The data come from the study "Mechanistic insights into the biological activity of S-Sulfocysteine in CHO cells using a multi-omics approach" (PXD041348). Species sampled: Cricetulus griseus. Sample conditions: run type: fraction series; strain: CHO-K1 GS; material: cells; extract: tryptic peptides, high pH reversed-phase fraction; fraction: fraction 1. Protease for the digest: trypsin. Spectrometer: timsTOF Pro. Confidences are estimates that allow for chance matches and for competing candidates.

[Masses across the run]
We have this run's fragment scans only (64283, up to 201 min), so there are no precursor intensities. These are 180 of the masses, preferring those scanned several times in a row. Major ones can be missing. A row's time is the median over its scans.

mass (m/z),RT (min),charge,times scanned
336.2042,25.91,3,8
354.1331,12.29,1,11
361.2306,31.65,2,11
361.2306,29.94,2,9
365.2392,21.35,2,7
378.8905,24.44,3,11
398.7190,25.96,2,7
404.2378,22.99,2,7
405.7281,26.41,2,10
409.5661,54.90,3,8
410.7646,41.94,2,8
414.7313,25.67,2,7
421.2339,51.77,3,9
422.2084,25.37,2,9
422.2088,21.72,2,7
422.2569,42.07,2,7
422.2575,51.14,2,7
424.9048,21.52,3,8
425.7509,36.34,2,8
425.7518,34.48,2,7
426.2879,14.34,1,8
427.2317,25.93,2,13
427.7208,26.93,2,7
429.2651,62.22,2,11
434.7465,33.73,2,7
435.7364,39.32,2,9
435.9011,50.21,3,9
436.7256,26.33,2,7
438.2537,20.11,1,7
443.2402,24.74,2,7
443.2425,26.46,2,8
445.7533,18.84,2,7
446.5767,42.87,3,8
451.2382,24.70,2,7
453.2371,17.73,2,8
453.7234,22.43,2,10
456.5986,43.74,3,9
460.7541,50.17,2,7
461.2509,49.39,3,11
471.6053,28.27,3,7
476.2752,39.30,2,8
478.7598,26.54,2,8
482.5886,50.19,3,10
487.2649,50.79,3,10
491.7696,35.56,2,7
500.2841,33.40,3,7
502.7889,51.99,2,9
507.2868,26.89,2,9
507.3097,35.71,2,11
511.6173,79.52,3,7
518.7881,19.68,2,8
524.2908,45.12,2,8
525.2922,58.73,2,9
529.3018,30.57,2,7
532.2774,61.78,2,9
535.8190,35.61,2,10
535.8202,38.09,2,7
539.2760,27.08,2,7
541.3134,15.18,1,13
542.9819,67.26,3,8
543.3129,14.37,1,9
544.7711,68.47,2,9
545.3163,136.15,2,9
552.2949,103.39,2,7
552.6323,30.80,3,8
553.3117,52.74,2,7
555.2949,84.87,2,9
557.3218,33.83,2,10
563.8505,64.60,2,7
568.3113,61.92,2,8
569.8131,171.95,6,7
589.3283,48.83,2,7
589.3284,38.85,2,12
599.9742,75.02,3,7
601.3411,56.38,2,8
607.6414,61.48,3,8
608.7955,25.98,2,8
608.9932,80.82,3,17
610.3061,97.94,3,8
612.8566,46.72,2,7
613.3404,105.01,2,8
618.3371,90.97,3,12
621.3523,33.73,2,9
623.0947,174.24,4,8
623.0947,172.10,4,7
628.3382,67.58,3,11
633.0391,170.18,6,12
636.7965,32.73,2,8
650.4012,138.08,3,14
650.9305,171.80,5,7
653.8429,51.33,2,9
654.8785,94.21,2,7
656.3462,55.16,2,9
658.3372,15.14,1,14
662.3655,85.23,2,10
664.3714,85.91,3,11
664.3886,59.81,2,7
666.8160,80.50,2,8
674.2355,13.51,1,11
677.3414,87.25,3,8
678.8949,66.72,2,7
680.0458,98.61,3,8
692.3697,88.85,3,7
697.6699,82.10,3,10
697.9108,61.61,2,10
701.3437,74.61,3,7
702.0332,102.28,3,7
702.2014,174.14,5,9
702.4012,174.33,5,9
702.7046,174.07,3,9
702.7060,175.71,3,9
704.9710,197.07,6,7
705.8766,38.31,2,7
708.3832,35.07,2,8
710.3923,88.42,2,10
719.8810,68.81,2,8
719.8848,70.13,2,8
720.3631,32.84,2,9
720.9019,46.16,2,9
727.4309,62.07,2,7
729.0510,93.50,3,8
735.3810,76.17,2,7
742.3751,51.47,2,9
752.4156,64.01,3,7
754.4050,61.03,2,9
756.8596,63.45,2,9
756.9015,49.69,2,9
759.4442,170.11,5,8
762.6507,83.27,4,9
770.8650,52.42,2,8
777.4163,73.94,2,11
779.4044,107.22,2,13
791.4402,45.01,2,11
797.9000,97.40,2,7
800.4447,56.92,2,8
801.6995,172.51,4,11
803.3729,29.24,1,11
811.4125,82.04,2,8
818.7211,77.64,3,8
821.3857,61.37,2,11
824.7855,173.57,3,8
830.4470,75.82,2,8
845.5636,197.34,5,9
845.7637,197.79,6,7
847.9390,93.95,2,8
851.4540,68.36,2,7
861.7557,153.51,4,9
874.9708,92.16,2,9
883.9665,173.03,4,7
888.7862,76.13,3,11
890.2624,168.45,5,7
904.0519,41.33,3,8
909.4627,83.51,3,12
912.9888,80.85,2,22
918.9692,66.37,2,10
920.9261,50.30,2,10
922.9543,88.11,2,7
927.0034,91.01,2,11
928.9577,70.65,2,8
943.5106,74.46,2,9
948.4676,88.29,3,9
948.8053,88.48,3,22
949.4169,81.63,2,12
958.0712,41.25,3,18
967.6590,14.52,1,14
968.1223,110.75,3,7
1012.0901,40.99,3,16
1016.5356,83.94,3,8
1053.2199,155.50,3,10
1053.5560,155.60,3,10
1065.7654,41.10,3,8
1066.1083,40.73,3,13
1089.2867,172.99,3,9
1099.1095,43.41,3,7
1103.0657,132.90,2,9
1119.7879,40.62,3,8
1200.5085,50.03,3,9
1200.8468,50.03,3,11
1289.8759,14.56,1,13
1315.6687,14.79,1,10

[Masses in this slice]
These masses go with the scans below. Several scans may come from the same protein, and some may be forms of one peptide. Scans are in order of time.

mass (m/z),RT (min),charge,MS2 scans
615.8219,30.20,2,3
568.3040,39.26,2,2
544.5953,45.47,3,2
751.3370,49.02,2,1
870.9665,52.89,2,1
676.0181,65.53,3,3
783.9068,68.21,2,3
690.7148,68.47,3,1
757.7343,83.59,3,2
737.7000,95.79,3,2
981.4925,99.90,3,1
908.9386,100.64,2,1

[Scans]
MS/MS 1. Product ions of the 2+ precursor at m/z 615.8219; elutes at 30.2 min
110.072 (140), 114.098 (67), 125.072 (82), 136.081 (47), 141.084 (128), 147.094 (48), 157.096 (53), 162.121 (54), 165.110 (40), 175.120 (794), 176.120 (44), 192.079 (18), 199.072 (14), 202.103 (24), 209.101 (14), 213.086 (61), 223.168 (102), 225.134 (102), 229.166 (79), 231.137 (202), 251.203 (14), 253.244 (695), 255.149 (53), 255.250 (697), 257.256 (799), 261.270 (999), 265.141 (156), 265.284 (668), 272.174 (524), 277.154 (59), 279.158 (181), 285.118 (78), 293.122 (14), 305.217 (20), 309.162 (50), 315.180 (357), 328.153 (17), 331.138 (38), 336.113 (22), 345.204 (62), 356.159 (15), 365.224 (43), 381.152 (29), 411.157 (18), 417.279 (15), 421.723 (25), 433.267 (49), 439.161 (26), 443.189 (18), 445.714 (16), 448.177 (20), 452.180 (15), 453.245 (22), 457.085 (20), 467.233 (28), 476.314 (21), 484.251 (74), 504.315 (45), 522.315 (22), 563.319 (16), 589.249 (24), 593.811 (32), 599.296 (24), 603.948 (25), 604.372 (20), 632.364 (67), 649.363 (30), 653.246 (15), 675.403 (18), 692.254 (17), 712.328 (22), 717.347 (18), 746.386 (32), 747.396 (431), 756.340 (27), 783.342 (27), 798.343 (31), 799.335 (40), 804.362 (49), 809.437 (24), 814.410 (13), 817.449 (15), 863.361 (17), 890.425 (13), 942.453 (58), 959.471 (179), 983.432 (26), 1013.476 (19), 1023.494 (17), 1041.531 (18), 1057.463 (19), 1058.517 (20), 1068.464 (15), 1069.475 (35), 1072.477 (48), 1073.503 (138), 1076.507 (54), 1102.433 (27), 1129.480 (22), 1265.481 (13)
Peaks accounted for: y1 +R (175.12) | y2 +P (272.17) | y4 +PD (484.25) | b1 +(tmtpro)-Q (433.27) | b2 +A (504.32) | b3 +Q (632.36) | b4 +D (747.40) | b6 +PD (959.47) | y2-NH3 (255.15) | y4-NH3 (467.23) | b6-NH3 (942.45) | a2 (476.31) | a3 (604.37) | cleaved tag (305.22)
Assignment: (tmtpro)-QAQDPDPR
Est. probability: 95%
Next best: n/a
Source protein: Cell division cycle associated 3 (Cdca3, G3GUP6)

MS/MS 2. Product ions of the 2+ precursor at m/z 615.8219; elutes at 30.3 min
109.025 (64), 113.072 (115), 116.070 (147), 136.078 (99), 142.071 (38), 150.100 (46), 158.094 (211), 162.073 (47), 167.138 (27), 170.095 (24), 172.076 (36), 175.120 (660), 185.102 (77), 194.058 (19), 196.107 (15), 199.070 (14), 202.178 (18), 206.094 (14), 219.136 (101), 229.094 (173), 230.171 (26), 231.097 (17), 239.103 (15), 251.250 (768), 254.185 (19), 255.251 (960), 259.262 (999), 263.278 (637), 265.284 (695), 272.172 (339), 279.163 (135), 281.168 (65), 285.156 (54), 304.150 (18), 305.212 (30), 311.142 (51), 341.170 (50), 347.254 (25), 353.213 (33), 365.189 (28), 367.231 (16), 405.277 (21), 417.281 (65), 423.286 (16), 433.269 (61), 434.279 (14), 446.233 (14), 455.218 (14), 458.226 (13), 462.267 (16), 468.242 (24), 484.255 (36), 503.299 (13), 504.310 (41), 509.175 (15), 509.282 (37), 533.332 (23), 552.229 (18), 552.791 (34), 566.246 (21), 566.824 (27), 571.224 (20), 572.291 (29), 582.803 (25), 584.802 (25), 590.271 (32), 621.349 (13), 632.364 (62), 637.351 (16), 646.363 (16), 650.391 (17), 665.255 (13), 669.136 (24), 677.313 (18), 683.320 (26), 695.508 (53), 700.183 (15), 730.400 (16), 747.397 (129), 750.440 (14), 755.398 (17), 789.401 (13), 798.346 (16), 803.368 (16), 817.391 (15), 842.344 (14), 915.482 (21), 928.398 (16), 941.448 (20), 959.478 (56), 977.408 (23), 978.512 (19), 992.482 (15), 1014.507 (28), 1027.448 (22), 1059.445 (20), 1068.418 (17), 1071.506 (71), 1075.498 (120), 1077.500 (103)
Same precursor as scan 1 and at about the same time. Shared peaks include that scan's b1, b2, b3, b4, b6, y1, y2 and y4.
Peaks accounted for: y1 +R (175.12) | y2 +P (272.17) | y4 +PD (484.26) | b1 +(tmtpro)-Q (433.27) | b2 +A (504.31) | b3 +Q (632.36) | b4 +D (747.40) | b6 +PD (959.48) | y1-NH3 (158.09) | b6-H2O (941.45) | a1 (405.28)
Assignment: (tmtpro)-QAQDPDPR
Est. probability: 95%
Next best: n/a
Source protein: Cell division cycle associated 3 (Cdca3, G3GUP6)

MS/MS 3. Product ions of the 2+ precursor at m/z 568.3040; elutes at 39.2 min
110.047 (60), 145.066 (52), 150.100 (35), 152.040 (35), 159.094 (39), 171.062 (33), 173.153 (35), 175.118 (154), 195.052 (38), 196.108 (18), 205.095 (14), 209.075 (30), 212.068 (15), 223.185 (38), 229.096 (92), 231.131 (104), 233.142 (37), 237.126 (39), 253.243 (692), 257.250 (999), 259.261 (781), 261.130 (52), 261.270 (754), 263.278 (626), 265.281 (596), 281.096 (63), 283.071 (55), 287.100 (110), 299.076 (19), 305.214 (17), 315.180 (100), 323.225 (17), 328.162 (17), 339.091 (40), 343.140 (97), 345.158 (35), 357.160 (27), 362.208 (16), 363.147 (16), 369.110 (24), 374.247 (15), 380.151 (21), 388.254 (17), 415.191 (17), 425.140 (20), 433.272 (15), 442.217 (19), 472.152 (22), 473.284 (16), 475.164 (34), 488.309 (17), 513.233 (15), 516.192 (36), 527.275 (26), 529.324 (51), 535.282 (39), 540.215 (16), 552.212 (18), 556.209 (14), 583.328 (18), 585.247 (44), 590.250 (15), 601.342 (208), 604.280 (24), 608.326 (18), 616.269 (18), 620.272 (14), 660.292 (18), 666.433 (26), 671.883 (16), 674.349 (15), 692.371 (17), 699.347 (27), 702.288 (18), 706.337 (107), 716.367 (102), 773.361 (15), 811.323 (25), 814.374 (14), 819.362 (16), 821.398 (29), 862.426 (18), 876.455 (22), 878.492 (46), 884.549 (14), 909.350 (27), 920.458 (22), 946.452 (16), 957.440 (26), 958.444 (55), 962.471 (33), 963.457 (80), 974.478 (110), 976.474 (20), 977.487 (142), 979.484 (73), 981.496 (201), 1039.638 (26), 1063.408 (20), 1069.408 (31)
Peaks accounted for: y1 +R (175.12) | y6 (601.34) | y7 +D (716.37) | b4 (706.34) | b6 +VG (862.43) | y7-NH3 (699.35) | cleaved tag (305.21)
Assignment: (tmtpro)-DDNGVGVR
Est. probability: 70%
Next best: n/a
Source protein: Sacsin (Sacs, A0A8C2N2I9), if the peptide is right

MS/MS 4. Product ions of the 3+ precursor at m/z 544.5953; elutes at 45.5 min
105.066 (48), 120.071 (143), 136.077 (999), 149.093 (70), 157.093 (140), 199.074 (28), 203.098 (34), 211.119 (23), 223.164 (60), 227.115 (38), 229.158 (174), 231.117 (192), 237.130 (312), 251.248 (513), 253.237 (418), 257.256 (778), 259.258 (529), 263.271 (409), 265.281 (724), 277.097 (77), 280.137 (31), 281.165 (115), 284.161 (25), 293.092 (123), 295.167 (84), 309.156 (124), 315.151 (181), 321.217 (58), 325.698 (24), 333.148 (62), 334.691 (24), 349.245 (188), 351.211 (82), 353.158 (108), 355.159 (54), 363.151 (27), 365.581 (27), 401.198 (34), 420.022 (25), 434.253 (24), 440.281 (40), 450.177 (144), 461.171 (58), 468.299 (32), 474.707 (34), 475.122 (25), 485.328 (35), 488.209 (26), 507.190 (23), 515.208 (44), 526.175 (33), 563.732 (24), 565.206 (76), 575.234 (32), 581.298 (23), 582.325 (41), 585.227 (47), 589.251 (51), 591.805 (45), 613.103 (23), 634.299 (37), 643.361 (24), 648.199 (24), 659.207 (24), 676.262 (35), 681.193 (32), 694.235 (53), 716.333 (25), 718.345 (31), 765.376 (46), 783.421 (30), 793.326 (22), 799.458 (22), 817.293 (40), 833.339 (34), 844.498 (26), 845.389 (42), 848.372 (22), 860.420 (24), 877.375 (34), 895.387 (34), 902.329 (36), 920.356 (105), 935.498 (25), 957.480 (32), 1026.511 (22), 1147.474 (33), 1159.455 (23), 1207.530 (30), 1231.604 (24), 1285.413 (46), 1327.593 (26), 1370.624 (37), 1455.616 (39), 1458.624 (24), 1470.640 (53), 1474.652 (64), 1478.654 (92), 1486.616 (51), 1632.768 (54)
Peaks accounted for: y3 +C(cam)DR (450.18) | y4 +D (565.21) | y5 +E (694.24) | b2 +(tmtpro)-YN (582.33) | b7(2+) (591.81) | y7-NH3 (920.36) | y9-NH3 (1147.47) | a1 (440.28) | Imm-Y (136.08)
Assignment: (tmtpro)-YNISREDC(cam)DR
Est. probability: 90%
Next best: n/a
Source protein: Unconventional myosin-Vb (I79_013090, G3HQI8)

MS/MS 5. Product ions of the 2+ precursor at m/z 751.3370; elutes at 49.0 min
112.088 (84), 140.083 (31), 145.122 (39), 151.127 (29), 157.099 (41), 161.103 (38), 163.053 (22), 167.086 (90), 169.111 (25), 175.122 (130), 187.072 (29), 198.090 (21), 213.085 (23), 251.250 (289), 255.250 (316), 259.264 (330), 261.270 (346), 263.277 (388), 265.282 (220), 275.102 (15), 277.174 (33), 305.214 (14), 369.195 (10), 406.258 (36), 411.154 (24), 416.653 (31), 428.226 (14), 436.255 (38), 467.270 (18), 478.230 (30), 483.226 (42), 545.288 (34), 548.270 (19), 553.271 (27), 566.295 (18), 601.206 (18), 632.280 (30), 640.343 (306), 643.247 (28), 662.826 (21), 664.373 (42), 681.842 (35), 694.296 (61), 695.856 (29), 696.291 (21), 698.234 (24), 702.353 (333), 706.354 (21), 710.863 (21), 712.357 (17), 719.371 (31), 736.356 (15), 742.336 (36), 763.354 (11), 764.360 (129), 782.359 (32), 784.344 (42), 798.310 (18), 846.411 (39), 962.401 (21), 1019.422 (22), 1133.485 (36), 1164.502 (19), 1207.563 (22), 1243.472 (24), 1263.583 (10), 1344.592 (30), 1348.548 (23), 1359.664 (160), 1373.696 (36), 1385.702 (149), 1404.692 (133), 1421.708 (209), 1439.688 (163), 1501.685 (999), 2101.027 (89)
Peaks accounted for: none
Assignment: unidentified

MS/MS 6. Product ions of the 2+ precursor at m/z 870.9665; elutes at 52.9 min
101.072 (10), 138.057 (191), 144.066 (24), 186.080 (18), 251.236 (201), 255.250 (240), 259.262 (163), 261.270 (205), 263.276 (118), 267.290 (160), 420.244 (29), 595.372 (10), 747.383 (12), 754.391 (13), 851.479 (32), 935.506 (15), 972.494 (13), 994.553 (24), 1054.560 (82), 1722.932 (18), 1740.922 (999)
Peaks accounted for: y3 +GSK(tmtpro) (595.37) | y7 (994.55) | b1 +(tmtpro)-D (420.24) | b4 +PET (747.38) | b6 +PQ (972.49) | p (1740.92) | Imm-Q (101.07)
Assignment: (tmtpro)-DPETPQSSGSK(tmtpro)
Est. probability: 90%
Next best: n/a
Source protein: Cell division cycle associated 3 (Cdca3, G3GUP6)

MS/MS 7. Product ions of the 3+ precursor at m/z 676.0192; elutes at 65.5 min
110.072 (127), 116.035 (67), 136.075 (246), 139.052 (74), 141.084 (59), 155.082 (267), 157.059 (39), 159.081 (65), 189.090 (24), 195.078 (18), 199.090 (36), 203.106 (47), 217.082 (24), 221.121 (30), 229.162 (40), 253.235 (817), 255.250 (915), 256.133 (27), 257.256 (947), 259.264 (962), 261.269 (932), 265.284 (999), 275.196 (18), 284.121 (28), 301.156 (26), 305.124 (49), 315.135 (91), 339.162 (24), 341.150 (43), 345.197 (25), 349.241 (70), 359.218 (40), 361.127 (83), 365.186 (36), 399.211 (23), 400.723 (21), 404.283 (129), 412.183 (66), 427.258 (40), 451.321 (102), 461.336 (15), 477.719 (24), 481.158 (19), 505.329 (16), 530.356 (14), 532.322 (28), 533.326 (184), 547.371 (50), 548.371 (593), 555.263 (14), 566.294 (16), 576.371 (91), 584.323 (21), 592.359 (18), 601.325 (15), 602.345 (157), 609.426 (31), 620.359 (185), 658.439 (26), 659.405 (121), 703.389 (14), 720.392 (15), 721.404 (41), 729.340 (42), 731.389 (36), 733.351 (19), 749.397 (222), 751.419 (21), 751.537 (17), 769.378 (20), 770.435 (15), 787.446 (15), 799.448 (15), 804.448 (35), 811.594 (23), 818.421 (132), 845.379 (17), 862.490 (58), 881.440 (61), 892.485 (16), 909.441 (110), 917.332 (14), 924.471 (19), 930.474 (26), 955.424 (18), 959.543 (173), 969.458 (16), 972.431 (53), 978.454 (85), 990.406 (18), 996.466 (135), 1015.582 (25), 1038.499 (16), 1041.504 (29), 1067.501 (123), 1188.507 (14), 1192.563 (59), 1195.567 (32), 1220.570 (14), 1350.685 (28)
Peaks accounted for: y1 +K(tmtpro) (451.32) | y2 +P (548.37) | y5 +GEQ (862.49) | y6 +P (959.54) | b1 +(tmtpro)-V (404.28) | b2 +E (533.33) | b3 +S (620.36) | b4 +E (749.40) | b5 +C(cam) (909.44) | b6 +S (996.47) | b7 +A (1067.50) | y3-NH3 (659.41) | b3-H2O (602.35) | b4-H2O (731.39) | b6-H2O (978.45) | a2 (505.33) | a3 (592.36) | a4 (721.40) | a5 (881.44) | int PGEQ (412.18)
Assignment: (tmtpro)-VESEC(cam)SAPGEQPK(tmtpro)
Est. probability: 99%
Next best: n/a
Source protein: Anion exchange protein (Slc4a7, A0A9J7F1C7)

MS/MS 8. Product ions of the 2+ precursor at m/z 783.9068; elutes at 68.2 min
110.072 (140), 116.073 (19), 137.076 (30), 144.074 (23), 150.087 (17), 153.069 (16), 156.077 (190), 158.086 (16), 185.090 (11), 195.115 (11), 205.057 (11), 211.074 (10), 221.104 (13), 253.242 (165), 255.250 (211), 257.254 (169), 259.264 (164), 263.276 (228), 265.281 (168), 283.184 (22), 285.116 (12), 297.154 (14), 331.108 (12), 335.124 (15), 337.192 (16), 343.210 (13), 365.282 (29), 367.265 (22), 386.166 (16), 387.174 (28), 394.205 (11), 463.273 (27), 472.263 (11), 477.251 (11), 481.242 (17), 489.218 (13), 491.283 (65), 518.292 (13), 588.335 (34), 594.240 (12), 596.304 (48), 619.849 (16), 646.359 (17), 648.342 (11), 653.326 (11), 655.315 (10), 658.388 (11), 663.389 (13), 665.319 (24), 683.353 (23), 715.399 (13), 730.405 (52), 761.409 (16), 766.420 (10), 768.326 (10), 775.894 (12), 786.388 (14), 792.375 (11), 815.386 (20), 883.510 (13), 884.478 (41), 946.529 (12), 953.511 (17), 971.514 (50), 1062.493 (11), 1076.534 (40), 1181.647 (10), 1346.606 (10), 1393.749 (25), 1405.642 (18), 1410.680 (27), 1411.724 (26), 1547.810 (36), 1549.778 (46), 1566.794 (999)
Peaks accounted for: y1 +H (156.08) | y2 +E (285.12) | y3 +T (386.17) | y5 +PL (596.30) | y10 (1076.53) | b2 +(tmtpro)-GE (491.28) | b3 +P (588.34) | b6 +PAQ (884.48) | b7 +S (971.51) | b9 +PL (1181.65) | b11 +TE (1411.72) | y4-H2O (481.24) | y6-H2O (665.32) | b7-H2O (953.51) | b11-H2O (1393.75) | int PAQ (297.15) | int PPAQ (394.21) | Imm-H (110.07)
Assignment: (tmtpro)-GEPPAQSPLTEH
Est. probability: 99%
Next best: n/a
Source protein: Protein FAM114A2 isoform X1 (Fam114a2, A0A9J7GD45)

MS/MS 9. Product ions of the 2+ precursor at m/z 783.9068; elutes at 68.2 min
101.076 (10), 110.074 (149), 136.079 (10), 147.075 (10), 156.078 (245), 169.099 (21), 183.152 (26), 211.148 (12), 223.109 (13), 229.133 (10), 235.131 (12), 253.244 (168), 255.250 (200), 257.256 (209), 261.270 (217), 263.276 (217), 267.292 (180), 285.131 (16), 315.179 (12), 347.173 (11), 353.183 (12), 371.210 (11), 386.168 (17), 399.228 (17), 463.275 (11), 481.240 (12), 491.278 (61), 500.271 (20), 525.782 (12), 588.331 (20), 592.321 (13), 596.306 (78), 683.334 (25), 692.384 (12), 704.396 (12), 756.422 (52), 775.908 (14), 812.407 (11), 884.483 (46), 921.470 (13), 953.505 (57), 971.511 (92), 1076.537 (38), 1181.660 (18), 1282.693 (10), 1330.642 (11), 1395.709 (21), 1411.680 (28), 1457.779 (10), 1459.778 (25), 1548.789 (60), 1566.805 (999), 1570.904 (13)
The same precursor as scan 8 and at about the same time. The peaks in common include that scan's b3, b6, b7, b9, y1, y3, y5 and y10.
Peaks accounted for: y1 +H (156.08) | y3 +TE (386.17) | y5 +PL (596.31) | y6 +S (683.33) | y10 (1076.54) | b2 +(tmtpro)-GE (491.28) | b3 +P (588.33) | b5 +PA (756.42) | b6 +Q (884.48) | b7 +S (971.51) | b9 +PL (1181.66) | b10 +T (1282.69) | y4-H2O (481.24) | b7-H2O (953.51) | p (1566.81) | Imm-H (110.07)
Assignment: (tmtpro)-GEPPAQSPLTEH
Est. probability: 99%
Next best: n/a
Source protein: Protein FAM114A2 isoform X1 (Fam114a2, A0A9J7GD45)

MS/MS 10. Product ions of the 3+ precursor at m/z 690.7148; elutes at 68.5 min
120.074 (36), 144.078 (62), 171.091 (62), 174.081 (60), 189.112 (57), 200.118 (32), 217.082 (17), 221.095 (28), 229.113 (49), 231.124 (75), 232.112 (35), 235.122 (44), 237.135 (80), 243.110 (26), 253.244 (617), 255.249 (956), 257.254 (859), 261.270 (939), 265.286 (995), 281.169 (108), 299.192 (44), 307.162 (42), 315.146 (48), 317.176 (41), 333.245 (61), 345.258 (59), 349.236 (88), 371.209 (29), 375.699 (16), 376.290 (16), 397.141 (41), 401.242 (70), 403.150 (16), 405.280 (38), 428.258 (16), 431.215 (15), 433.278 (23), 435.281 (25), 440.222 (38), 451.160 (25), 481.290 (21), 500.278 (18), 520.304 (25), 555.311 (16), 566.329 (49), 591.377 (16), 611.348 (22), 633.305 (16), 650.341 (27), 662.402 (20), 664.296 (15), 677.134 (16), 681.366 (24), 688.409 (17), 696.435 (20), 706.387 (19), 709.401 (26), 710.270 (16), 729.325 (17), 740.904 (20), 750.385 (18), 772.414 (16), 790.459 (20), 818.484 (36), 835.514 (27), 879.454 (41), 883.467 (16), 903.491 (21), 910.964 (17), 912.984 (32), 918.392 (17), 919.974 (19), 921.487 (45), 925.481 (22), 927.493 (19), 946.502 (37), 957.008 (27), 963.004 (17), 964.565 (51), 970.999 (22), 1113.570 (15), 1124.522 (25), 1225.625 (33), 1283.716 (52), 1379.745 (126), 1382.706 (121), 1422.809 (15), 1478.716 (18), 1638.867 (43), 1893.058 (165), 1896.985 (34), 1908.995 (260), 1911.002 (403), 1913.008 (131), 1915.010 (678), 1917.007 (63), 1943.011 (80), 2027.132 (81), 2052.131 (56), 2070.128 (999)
Peaks accounted for: y5 (964.57) | b1 +(tmtpro)-Q (433.28) | b2 +S (520.30) | b4 +ET (750.39) | b5 +E (879.45) | a1 (405.28) | p (2070.13)
Assignment: (tmtpro)-QSETENIEEVK(tmtpro)R
Est. probability: 90%
Next best: n/a
Source protein: Protein FAM114A2 isoform X1 (Fam114a2, A0A9J7GD45)

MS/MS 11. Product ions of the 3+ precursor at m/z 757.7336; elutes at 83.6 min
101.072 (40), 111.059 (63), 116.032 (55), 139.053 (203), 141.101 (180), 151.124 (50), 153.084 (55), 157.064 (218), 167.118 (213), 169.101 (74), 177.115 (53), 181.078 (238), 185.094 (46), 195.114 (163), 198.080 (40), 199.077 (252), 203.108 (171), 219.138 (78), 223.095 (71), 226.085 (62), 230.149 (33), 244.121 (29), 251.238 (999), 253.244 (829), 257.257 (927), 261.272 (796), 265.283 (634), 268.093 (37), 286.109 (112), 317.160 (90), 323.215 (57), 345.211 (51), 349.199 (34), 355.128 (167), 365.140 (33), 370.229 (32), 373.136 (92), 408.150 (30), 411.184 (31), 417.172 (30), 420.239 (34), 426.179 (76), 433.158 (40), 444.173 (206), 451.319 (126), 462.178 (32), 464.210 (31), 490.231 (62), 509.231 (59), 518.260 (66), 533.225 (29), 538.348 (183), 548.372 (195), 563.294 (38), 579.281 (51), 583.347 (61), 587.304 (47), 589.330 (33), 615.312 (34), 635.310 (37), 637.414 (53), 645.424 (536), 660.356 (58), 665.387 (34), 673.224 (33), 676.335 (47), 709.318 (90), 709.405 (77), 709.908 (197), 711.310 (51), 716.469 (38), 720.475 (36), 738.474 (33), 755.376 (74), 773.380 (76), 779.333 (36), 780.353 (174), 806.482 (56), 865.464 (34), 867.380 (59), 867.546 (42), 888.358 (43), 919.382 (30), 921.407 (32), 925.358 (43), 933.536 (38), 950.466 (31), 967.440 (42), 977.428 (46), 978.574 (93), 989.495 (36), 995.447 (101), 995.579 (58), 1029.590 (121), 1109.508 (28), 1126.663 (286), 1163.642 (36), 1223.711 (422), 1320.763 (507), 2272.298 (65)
Peaks accounted for: y1 +K(tmtpro) (451.32) | y2 +S (538.35) | y3 +V (637.41) | y4 +T (738.47) | y6 +QE (995.58) | y8 +PA (1163.64) | b1 +(tmtpro)-D (420.24) | b3 +C(cam)E (709.32) | b4 +A (780.35) | b5 +S (867.38) | b6 +Q (995.45) | b6-H2O (977.43) | a6 (967.44) | Imm-Q (101.07)
Assignment: (tmtpro)-DC(cam)EASQLPAQETVSK(tmtpro)
Est. probability: 90%
Next best: n/a
Source protein: Protein FAM114A2 isoform X1 (Fam114a2, A0A9J7GD45)

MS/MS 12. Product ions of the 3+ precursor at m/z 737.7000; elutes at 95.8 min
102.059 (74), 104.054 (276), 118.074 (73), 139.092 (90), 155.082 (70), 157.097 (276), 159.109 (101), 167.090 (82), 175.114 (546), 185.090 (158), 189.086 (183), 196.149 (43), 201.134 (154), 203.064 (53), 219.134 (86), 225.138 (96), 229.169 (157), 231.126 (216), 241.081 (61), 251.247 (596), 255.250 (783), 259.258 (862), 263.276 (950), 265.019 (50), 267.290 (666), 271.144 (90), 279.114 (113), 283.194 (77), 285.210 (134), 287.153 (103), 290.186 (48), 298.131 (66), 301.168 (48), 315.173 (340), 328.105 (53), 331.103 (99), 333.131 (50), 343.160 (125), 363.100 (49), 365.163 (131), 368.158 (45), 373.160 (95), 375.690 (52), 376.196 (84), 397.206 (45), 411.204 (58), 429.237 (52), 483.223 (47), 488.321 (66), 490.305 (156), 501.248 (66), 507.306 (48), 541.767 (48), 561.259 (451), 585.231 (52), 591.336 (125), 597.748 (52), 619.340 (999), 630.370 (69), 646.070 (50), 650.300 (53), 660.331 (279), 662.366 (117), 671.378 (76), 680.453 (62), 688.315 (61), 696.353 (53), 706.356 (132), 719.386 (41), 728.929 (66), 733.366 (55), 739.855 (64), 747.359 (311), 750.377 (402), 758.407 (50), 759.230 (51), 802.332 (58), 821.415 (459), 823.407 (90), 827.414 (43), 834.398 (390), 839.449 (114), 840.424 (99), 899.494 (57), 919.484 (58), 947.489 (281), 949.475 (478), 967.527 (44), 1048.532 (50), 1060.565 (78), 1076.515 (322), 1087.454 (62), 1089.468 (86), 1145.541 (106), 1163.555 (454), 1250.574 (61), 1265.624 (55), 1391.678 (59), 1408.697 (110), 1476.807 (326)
Peaks accounted for: y5 (561.26) | y6 +V (660.33) | y7 +S (747.36) | y8 +S (834.40) | y9 +I (947.49) | y10 +E (1076.52) | y11 +S (1163.56) | b3 +(tmtpro)-NAE (619.34) | b4 +M (750.38) | b5 +A (821.42) | b6 +Q (949.48) | b7 +V (1048.53) | y11-H2O (1145.54) | a3 (591.34) | int VSEI (429.24) | Imm-M (104.05)
Assignment: (tmtpro)-NAEMAQVSEISSVPSSDR
Est. probability: 99%
Next best: n/a
Source protein: Sacsin (Sacs, A0A8C2N2I9)

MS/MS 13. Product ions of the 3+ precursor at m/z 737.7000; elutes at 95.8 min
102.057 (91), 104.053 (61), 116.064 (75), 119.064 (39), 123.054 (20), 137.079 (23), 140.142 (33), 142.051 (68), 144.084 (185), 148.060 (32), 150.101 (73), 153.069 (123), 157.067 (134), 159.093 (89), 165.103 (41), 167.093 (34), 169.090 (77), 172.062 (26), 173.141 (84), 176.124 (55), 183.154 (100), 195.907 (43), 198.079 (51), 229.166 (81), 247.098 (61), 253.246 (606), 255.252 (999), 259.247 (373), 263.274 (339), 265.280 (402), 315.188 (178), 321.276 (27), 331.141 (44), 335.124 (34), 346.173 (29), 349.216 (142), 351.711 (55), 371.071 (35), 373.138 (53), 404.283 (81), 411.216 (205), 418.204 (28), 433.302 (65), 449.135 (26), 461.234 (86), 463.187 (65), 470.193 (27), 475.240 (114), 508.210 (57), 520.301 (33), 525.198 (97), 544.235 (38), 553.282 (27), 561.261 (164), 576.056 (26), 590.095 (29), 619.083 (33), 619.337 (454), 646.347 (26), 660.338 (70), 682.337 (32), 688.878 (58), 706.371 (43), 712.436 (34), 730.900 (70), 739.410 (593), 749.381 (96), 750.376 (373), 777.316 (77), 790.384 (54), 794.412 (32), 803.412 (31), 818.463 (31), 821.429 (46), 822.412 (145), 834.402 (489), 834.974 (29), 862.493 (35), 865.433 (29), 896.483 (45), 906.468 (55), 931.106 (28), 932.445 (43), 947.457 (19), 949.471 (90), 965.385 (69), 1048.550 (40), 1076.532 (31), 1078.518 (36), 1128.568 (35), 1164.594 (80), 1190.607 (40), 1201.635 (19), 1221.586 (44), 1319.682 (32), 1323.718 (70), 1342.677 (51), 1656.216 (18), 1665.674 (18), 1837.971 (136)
The same precursor as scan 12 and at about the same time. The peaks in common include scan 12's b4, b5, b6, b7, y5, y6, y8 and y10.
Peaks accounted for: y5 (561.26) | y6 +V (660.34) | y8 +SS (834.40) | y10 +EI (1076.53) | b3 +(tmtpro)-NAE (619.34) | b4 +M (750.38) | b5 +A (821.43) | b6 +Q (949.47) | b7 +V (1048.55) | y5-NH3 (544.24) | b5-H2O (803.41) | b6-NH3 (932.45) | Imm-E (102.06) | Imm-M (104.05)
Assignment: (tmtpro)-NAEMAQVSEISSVPSSDR
Est. probability: 99%
Next best: n/a
Source protein: Sacsin (Sacs, A0A8C2N2I9)

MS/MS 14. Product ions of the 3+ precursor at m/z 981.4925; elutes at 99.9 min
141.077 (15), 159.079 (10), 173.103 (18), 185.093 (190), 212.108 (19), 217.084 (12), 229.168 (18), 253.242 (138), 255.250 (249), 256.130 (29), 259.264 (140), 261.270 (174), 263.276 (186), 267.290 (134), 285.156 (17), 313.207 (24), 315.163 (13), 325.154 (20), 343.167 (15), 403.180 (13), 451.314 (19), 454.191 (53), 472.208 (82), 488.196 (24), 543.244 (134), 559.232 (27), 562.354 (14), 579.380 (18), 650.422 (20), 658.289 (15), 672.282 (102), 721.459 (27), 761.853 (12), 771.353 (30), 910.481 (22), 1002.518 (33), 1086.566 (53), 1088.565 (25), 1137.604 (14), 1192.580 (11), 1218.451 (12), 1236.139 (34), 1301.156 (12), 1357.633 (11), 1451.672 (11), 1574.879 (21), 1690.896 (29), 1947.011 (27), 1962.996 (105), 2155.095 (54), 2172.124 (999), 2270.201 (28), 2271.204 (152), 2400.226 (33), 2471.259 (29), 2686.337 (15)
Peaks accounted for: y1 +K(tmtpro) (451.31) | y2 +Q (579.38) | y3 +A (650.42) | y4 +A (721.46) | y12 (1574.88) | y16 (1947.01) | y17(2+) +G (1002.52) | y19 +PA (2172.12) | y19(2+) (1086.57) | y20 +V (2271.20) | y21 +E (2400.23) | y22 +A (2471.26) | y22(2+) (1236.14) | b2 +(ac)-AA (185.09) | b3 +A (256.13) | b4 +S (343.17) | b5 +E (472.21) | b6 +A (543.24) | b7 +E (672.28) | b8 +V (771.35) | y2-NH3 (562.35) | y19-NH3 (2155.10) | b4-H2O (325.15) | b5-H2O (454.19) | int SE (217.08)
Assignment: (ac)-AAASEAEVPAGGAEDRPSAAEELAAQK(tmtpro)
Est. probability: 99%
Next best: n/a
Source protein: Pre-mRNA-splicing factor SYF2 (Syf2, A0A8C2QLY6)

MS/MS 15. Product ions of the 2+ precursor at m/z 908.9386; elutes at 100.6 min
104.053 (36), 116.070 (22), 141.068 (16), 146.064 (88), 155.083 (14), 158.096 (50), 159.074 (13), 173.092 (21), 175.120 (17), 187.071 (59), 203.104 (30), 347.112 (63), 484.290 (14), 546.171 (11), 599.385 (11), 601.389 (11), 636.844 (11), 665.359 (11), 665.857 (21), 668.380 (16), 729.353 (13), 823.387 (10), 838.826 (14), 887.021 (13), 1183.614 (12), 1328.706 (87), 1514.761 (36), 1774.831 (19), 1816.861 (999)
Peaks accounted for: y1 +R (175.12) | y5 (599.39) | y12 (1328.71) | y14 +AD (1514.76) | y10-NH3 (1183.61) | a1 (146.06) | p (1816.86) | Imm-M (104.05)
Assignment: (ac)-MEADGAGEQMRPLLTR
Est. probability: 80%
Next best: n/a
Source protein: Anion exchange protein (Slc4a7, A0A9J7F1C7), if the peptide is right

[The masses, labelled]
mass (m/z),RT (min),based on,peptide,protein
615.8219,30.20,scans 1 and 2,(tmtpro)-QAQDPDPR,Cdca3
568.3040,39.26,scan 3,(tmtpro)-DDNGVGVR (uncertain),"Sacs, if the peptide is right"
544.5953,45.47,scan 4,(tmtpro)-YNISREDC(cam)DR,Unconventional myosin-Vb (G3HQI8)
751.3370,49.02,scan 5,unknown,-
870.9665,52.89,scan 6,(tmtpro)-DPETPQSSGSK(tmtpro),Cdca3
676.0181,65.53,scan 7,(tmtpro)-VESEC(cam)SAPGEQPK(tmtpro),Slc4a7
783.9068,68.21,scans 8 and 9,(tmtpro)-GEPPAQSPLTEH,Fam114a2
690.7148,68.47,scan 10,(tmtpro)-QSETENIEEVK(tmtpro)R,Fam114a2
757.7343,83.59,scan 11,(tmtpro)-DC(cam)EASQLPAQETVSK(tmtpro),Fam114a2
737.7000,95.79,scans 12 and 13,(tmtpro)-NAEMAQVSEISSVPSSDR,Sacs
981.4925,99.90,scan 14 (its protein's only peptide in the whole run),(ac)-AAASEAEVPAGGAEDRPSAAEELAAQK(tmtpro),Syf2 (rests on one peptide)
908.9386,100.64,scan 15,(ac)-MEADGAGEQMRPLLTR (uncertain),"Slc4a7, if the peptide is right"

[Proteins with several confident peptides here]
- Scans 1, 2 and 6: 2 peptides of Cell division cycle associated 3 (Cdca3, G3GUP6). These scans cover residues 59-66 and 173-183 of its 270 residues.
- Scans 8, 9, 10 and 11: 3 peptides of Protein FAM114A2 isoform X1 (Fam114a2, A0A9J7GD45). These scans cover residues 59-73, 353-364 and 490-501 of its 501 residues.